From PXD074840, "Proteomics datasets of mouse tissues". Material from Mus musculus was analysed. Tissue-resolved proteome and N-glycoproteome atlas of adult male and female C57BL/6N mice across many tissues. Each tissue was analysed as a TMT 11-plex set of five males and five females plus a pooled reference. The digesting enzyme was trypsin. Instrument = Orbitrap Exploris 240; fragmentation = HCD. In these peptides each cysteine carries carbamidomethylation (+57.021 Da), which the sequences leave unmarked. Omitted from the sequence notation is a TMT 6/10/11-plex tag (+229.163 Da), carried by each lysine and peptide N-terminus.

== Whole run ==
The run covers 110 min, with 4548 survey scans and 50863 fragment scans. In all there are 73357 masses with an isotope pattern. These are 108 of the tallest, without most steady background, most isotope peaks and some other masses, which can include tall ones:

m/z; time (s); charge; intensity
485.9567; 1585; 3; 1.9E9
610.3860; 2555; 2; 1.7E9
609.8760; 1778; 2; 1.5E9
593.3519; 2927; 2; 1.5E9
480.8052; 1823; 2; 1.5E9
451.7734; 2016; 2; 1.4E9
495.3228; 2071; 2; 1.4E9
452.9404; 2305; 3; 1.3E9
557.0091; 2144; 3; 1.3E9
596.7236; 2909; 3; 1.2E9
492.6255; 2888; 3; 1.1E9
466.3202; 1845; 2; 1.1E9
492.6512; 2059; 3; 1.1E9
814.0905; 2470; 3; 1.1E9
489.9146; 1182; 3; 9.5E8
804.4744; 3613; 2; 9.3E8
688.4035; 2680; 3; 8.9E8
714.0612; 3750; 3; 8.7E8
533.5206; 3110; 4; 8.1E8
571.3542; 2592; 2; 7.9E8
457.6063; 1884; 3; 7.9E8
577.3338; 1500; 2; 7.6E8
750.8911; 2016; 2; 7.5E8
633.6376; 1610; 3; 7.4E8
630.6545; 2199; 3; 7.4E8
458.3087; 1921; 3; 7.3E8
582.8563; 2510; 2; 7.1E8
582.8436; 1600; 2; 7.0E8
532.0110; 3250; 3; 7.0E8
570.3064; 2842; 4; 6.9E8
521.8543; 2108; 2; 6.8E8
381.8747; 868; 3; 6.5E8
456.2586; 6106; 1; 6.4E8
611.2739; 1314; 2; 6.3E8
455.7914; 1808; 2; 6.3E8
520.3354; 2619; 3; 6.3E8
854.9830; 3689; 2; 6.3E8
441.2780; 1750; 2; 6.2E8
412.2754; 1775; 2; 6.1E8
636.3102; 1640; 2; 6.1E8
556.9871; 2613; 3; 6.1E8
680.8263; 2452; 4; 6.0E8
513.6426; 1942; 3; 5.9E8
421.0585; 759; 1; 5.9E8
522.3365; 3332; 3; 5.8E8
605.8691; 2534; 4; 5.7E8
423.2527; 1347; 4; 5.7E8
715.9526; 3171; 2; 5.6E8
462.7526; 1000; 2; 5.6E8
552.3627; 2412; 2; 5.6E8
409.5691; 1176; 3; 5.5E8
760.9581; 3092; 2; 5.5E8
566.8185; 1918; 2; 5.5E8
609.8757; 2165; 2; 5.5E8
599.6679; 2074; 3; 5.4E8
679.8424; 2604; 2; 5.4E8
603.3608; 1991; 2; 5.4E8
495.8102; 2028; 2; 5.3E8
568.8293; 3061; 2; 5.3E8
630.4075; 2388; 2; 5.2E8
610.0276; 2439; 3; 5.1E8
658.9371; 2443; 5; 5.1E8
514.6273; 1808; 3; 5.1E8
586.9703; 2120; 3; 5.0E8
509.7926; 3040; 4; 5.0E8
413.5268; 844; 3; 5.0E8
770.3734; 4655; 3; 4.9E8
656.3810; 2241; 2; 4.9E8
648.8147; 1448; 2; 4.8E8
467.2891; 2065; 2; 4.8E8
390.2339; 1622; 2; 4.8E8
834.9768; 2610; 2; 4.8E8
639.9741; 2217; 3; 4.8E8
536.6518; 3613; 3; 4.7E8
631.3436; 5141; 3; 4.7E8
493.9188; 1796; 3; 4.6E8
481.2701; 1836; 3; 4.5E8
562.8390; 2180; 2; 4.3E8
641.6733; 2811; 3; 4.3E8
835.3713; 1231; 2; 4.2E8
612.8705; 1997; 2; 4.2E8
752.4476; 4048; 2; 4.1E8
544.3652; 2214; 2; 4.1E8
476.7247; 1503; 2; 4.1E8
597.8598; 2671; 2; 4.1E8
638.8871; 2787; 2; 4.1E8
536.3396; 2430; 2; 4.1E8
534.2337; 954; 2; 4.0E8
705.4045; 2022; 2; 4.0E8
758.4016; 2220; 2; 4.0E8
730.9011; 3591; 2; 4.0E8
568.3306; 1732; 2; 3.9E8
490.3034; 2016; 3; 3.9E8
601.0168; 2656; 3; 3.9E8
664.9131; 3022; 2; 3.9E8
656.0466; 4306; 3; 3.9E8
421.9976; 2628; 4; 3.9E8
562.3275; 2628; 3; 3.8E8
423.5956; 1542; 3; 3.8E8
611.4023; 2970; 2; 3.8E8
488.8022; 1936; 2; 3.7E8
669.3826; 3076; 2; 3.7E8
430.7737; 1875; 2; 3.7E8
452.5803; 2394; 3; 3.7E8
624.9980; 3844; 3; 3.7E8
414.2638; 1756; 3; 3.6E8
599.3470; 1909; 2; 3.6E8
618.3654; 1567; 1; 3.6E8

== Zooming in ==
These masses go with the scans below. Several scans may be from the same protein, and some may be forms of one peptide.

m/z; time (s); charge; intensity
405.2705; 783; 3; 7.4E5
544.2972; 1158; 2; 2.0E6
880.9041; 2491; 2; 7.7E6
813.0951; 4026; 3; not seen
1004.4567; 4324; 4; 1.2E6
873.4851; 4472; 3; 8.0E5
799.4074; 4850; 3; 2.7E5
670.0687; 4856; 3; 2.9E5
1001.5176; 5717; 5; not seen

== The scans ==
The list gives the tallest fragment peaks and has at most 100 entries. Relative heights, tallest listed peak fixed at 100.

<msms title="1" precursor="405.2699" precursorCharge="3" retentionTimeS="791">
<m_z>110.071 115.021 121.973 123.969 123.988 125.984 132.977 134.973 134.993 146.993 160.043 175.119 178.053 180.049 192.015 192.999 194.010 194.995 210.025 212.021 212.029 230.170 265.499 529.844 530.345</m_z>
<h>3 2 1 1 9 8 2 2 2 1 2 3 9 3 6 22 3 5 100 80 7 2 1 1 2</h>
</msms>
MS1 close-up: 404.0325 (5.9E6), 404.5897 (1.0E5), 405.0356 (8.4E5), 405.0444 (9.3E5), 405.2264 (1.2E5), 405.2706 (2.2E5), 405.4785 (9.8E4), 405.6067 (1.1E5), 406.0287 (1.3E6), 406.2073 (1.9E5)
Peptide: unidentified

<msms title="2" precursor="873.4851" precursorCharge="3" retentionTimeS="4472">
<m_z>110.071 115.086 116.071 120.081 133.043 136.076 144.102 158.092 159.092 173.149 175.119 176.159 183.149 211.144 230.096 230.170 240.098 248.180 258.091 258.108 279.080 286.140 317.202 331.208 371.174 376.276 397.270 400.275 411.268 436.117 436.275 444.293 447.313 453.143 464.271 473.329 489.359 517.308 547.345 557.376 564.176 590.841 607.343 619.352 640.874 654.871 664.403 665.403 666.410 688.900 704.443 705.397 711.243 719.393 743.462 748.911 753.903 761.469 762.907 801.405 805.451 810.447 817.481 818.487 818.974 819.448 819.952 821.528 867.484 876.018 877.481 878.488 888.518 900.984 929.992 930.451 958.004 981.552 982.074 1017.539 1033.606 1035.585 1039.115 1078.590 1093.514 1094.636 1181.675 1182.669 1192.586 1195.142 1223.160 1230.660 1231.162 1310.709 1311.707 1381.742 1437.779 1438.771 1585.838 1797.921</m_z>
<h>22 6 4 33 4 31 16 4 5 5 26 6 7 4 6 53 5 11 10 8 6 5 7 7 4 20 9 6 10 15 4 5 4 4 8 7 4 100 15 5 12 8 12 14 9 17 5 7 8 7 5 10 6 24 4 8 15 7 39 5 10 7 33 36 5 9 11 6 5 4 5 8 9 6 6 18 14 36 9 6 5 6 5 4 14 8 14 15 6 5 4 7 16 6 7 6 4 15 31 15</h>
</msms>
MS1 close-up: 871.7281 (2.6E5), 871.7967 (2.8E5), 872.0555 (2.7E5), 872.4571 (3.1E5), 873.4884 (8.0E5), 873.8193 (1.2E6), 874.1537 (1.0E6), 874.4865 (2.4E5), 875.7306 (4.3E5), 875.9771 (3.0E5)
Peptide: SFKPDFGAESIYGGFLLGVR
Estimated probability: 99%
From: Coatomer subunit beta' (Copb2, O55029)
Labelled peaks: 120.081 = immonium F, 136.076 = immonium Y, 158.092 = y1-NH3, 175.119 = y1, 230.170 = whole tag, 240.098 = internal-GAE-H2O, 258.108 = internal-GAE, 317.202 = b1, 331.208 = y3, 411.268 = b3(2+), 436.275 = a2, 444.293 = y4, 464.271 = b2, 517.308 = b5(2+), 557.376 = y5, 590.841 = b6(2+), 619.352 = b7(2+), 654.871 = b8(2+), 704.443 = y6, 719.393 = b9(2+), 753.903 = b10-H2O(2+), 761.469 = y7, 762.907 = b10(2+), 810.447 = b11-H2O(2+), 818.487 = y8, 819.448 = b11(2+), 819.952 = b11(2+) iso1, 821.528 = b3, 867.484 = p-H2O(3+), 900.984 = b12(2+), 958.004 = b14(2+), 981.552 = y9, 1033.606 = b5, 1094.636 = y10, 1181.675 = y11, 1182.669 = y11 iso1, 1310.709 = y12, 1311.707 = y12 iso1, 1381.742 = y13, 1437.779 = b9, 1438.771 = y14, 1585.838 = y15, 1797.921 = y17

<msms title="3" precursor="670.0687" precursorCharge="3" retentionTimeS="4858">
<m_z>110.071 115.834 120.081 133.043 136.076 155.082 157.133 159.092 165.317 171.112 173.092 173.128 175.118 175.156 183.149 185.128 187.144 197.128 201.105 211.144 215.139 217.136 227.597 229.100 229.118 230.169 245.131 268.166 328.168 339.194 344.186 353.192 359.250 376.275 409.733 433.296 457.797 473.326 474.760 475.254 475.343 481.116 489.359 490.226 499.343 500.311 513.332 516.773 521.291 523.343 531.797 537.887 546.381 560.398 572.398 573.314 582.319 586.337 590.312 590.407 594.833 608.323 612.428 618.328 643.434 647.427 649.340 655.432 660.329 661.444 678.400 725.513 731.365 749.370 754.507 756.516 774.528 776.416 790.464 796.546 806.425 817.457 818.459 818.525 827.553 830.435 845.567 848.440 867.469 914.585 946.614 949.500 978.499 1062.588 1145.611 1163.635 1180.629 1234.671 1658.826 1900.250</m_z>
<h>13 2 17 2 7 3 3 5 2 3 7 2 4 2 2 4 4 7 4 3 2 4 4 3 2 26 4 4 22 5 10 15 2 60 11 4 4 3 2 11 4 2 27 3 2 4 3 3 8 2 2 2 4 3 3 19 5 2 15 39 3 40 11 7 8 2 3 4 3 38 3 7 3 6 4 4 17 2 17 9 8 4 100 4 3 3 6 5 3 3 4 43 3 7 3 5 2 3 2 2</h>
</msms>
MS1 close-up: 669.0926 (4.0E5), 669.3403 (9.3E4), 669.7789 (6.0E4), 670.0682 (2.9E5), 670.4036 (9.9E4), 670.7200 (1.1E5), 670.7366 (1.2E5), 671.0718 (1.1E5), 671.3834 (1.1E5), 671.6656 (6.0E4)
Peptide: AGYSPIMLTALATLK
Estimated probability: 99%
From: KN motif and ankyrin repeat domain-containing protein 2 (Kank2, Q8BX02)
Labelled peaks: 136.076 = immonium Y, 155.082 = internal-TA-H2O, 157.133 = internal-AL-CO, 173.092 = internal-TA, 183.149 = internal-PI-CO, 185.128 = internal-AL, 187.144 = internal-LT-CO, 197.128 = internal-LT-H2O, 211.144 = internal-PI, 215.139 = internal-LT, 217.136 = internal-IM-CO, 230.169 = whole tag, 245.131 = internal-IM, 359.250 = y1-NH3, 376.275 = y1, 489.359 = y2, 521.291 = b3, 572.398 = y3-H2O, 590.312 = b4-H2O, 590.407 = y3, 608.323 = b4, 643.434 = y4-H2O, 661.444 = y4, 756.516 = y5-H2O, 774.528 = y5, 790.464 = a6, 818.459 = b6, 827.553 = y6-H2O, 845.567 = y6, 946.614 = y7, 949.500 = b7, 1062.588 = b8, 1145.611 = b9-H2O, 1163.635 = b9, 1234.671 = b10

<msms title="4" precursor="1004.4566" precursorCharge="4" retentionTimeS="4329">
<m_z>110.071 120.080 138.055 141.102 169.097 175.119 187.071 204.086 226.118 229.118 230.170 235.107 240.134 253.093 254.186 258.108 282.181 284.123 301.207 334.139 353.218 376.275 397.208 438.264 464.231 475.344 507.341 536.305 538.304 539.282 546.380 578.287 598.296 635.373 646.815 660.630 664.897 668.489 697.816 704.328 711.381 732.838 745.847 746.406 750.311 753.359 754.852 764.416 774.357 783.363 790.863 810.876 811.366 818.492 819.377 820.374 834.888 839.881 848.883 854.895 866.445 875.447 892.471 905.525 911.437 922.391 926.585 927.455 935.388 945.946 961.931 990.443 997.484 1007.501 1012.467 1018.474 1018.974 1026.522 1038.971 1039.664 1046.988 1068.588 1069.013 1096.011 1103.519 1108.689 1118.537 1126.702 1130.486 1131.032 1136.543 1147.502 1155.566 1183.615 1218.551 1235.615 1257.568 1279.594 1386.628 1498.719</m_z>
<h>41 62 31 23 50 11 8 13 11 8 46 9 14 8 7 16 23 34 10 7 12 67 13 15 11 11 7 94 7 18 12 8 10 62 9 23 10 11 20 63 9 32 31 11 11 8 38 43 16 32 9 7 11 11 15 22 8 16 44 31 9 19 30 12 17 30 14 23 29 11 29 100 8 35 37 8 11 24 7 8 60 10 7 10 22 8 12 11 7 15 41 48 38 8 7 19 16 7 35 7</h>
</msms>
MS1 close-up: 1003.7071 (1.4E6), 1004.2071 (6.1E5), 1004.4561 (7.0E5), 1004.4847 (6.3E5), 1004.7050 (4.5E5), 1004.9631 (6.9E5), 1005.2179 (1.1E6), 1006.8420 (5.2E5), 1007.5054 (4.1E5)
Peptide: DASSYLMMEHVSGALSDLSFGEAPAAPQPSMSSEER at M+1
Estimated probability: 90%
From: Glycogenin-1 (Gyg1, Q9R062)
Labelled peaks: 110.071 = immonium H, 120.080 = immonium F, 175.119 = y1, 230.170 = whole tag, 240.134 = internal-APA, 258.108 = internal-GEA, 334.139 = internal-FGE, 697.816 = b10(2+), 753.359 = b5, 790.863 = b12(2+), 819.377 = b13(2+), 854.895 = b14(2+), 866.445 = b6, 911.437 = b15(2+), 922.391 = y8, 945.946 = b16-H2O(2+), 997.484 = b7, 1012.467 = b17(2+), 1069.013 = b18(2+), 1103.519 = b19-H2O(2+), 1130.486 = y10-NH3, 1147.502 = y10, 1257.568 = b9, 1386.628 = y13

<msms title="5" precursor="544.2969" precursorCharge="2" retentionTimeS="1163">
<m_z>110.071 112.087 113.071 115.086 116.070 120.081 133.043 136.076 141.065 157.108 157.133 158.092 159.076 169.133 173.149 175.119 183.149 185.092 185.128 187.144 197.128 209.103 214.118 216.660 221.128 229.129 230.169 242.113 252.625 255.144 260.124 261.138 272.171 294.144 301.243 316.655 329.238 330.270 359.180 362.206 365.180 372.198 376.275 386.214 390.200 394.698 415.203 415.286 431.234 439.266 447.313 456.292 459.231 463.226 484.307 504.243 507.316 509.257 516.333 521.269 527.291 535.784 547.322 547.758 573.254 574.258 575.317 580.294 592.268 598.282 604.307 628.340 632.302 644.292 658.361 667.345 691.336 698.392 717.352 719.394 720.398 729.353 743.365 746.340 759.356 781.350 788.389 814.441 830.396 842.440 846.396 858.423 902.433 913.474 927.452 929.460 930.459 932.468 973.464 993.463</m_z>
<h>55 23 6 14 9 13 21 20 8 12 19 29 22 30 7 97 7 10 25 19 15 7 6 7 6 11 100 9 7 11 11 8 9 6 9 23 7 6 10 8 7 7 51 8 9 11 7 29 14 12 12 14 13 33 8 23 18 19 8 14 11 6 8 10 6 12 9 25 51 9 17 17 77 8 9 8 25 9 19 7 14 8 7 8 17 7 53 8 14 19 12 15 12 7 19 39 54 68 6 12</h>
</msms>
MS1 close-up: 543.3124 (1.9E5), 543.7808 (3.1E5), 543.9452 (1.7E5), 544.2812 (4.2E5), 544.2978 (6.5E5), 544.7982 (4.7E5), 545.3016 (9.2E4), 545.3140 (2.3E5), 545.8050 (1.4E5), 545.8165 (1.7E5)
Peptide: CNQPLAR
Estimated probability: 99%
From: Zyxin (Zyx, Q62523)
Labelled peaks: 112.087 = immonium R-NH3, 133.043 = immonium C(cam), 157.108 = y1-H2O, 158.092 = y1-NH3, 175.119 = y1, 229.129 = y2-NH3, 230.169 = whole tag, 362.206 = a1, 390.200 = b1, 439.266 = y4-NH3, 456.292 = y4, 504.243 = b2, 535.784 = p-NH3(2+), 604.307 = a3, 632.302 = b3, 698.392 = y6, 729.353 = b4, 814.441 = a5, 842.440 = b5, 913.474 = b6

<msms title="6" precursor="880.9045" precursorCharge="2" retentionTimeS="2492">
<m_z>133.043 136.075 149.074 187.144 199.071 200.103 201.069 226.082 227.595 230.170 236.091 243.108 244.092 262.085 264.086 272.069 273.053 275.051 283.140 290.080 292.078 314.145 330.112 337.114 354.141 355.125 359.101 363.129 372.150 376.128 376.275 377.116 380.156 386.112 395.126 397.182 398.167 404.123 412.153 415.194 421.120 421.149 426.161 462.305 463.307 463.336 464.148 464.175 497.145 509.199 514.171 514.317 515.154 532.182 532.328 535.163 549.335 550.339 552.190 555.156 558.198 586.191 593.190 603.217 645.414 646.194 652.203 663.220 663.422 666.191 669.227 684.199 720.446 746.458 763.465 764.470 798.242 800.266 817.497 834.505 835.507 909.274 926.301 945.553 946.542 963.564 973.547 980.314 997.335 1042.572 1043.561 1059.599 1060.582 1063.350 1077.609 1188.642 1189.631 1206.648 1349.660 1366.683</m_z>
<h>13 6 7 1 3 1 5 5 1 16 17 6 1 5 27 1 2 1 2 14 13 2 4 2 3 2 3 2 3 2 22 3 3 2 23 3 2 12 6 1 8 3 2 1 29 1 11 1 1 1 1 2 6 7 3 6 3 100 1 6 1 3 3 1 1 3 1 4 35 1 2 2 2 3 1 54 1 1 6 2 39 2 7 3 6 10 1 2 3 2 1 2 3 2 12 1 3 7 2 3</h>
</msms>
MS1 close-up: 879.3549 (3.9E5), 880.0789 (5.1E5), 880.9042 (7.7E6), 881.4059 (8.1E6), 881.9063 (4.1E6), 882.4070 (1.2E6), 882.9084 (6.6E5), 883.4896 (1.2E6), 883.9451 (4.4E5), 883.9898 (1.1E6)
Peptide: not identified

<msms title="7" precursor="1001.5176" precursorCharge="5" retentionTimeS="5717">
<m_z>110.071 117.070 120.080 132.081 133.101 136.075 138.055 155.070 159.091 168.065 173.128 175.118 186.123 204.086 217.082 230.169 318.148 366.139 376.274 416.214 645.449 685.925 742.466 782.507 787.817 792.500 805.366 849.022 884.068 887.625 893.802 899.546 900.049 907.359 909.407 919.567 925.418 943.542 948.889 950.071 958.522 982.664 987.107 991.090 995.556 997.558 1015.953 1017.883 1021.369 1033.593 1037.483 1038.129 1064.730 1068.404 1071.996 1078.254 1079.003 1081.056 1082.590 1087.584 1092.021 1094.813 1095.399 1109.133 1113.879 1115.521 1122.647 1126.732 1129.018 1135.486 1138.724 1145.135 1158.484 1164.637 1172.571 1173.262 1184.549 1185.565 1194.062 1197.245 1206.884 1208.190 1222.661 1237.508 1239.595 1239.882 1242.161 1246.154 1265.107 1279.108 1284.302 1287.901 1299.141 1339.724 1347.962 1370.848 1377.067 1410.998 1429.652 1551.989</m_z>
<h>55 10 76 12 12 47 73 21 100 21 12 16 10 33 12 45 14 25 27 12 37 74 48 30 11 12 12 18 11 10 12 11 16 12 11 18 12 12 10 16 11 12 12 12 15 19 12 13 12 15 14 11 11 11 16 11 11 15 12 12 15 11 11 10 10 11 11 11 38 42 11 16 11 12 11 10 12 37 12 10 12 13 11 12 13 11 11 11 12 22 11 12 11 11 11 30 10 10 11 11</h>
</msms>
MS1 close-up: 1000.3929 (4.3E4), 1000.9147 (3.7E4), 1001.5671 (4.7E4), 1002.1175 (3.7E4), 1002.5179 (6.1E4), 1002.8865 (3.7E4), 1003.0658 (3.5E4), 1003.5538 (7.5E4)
Peptide: SVNCDSQDPTVSHPEFLNLWWDTFTTNVLPLLQHHGLVK
Estimated probability: 90%
From: Glycogenin-1 (Gyg1, Q9R062)
Labelled peaks: 110.071 = immonium H, 120.080 = immonium F, 159.091 = immonium W, 230.169 = whole tag, 376.274 = y1, 416.214 = internal-TTNV, 645.449 = y4, 685.925 = y10(2+), 742.466 = y11(2+), 782.507 = y5, 805.366 = b5, 849.022 = y13(2+), 899.546 = y14(2+), 900.049 = y14(2+) iso1, 919.567 = y6, 950.071 = y15(2+), 1071.996 = b17(2+), 1129.018 = b18(2+), 1135.486 = b8, 1185.565 = b19(2+), 1370.848 = y10

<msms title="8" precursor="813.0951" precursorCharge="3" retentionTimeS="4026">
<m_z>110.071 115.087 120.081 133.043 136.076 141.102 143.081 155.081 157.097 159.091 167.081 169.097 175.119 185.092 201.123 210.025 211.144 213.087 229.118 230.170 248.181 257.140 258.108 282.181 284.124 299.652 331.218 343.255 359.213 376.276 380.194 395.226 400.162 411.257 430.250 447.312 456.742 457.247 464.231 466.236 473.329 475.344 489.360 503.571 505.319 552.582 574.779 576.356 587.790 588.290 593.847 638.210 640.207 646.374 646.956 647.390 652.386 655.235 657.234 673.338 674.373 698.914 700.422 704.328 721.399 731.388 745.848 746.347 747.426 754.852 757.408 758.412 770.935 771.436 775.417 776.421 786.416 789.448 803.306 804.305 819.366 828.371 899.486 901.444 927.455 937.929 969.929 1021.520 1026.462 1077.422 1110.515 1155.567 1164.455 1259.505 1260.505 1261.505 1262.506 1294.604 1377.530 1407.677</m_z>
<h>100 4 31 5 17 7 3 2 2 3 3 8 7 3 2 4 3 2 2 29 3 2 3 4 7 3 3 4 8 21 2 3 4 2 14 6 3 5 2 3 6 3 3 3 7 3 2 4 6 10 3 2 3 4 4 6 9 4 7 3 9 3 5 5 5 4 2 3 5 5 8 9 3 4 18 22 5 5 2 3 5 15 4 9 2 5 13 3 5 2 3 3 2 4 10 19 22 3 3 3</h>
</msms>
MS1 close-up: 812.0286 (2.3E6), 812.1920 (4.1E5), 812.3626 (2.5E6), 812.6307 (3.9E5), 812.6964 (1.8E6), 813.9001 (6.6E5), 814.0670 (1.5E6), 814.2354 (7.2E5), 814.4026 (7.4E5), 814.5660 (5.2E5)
Peptide: GDSPSIDYTELLQHFEK
Estimated probability: 99%
From: Protein VAC14 homolog (Vac14, Q80WQ2)
Labelled peaks: 110.071 = immonium H, 120.081 = immonium F, 136.076 = immonium Y, 230.170 = whole tag, 376.276 = y1, 395.226 = y4(2+), 505.319 = y2, 652.386 = y3, 673.338 = b5, 771.436 = y4-H2O, 786.416 = b6, 789.448 = y4, 899.486 = y5-H2O, 901.444 = b7, 1294.604 = b10, 1407.677 = b11
Likely interfering peptide: AHCLSEVEHDTM[Oxidation]PADLPAIAADFVEDQEVCKNYAEAK/6 at m/z 813.73, with 447.312 = y2, 576.356 = y3, 647.390 = y4, 927.455 = b6, 1155.567 = b8

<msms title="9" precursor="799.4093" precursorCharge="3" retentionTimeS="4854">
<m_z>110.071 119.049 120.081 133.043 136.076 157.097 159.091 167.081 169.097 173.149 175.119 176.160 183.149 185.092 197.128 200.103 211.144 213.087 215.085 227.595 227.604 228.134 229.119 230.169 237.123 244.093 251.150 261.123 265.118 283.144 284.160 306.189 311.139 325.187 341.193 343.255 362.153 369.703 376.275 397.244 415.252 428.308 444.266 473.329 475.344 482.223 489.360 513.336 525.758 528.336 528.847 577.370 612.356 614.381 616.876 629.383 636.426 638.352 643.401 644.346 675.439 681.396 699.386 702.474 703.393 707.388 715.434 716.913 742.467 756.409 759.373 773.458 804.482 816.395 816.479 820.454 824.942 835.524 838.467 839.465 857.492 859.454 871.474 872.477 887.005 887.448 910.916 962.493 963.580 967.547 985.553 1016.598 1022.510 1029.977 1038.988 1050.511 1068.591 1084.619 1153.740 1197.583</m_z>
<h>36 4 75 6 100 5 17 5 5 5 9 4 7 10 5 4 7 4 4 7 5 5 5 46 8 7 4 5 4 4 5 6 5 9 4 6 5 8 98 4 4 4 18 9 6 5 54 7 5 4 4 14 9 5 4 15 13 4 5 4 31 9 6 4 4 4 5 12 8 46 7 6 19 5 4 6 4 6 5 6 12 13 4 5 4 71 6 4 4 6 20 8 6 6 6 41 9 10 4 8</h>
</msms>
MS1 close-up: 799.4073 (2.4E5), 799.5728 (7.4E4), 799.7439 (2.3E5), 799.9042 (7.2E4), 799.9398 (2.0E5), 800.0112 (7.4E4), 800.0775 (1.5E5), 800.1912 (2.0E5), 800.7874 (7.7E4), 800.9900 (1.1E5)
Peptide: DVPASGMYFMTYEWLK
Estimated probability: 99%
From: Mitochondrial carnitine/acylcarnitine carrier protein (Slc25a20, Q9Z2Z6)
Labelled peaks: 120.081 = immonium F, 136.076 = immonium Y, 159.091 = immonium W, 169.097 = internal-PA, 197.128 = internal-VP, 230.169 = whole tag, 237.123 = internal-TY-CO, 265.118 = internal-TY, 283.144 = internal-YF-CO, 311.139 = internal-YF, 376.275 = y1, 444.266 = b2, 489.360 = y2, 612.356 = b4, 675.439 = y3, 699.386 = b5, 756.409 = b6, 804.482 = y4, 859.454 = a7, 887.448 = b7, 967.547 = y5, 1050.511 = b8, 1068.591 = y6, 1197.583 = b9
Likely interfering peptide: GQLTIDQVFPYPSVLSEEQAQFLK/4 at m/z 799.69, with 415.252 = b2, 528.336 = b3, 629.383 = b4, 636.426 = y3, 742.467 = b5, 835.524 = y5, 857.492 = b6, 963.580 = y6, 985.553 = b7, 1084.619 = b8

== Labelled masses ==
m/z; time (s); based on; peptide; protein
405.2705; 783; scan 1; unknown; -
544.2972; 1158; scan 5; CNQPLAR; Zyx
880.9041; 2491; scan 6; unknown; -
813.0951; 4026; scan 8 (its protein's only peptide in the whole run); GDSPSIDYTELLQHFEK; Vac14 (rests on one peptide)
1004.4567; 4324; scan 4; DASSYLMMEHVSGALSDLSFGEAPAAPQPSMSSEER at M+1; Gyg1
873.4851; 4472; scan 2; SFKPDFGAESIYGGFLLGVR; Copb2
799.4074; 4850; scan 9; DVPASGMYFMTYEWLK; Slc25a20
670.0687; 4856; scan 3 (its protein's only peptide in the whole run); AGYSPIMLTALATLK; Kank2 (rests on one peptide)
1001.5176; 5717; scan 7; SVNCDSQDPTVSHPEFLNLWWDTFTTNVLPLLQHHGLVK; Gyg1

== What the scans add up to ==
- Scans 4 and 7: 2 peptides of Glycogenin-1 (Gyg1, Q9R062). These scans cover residues 230-304 of its 333 residues.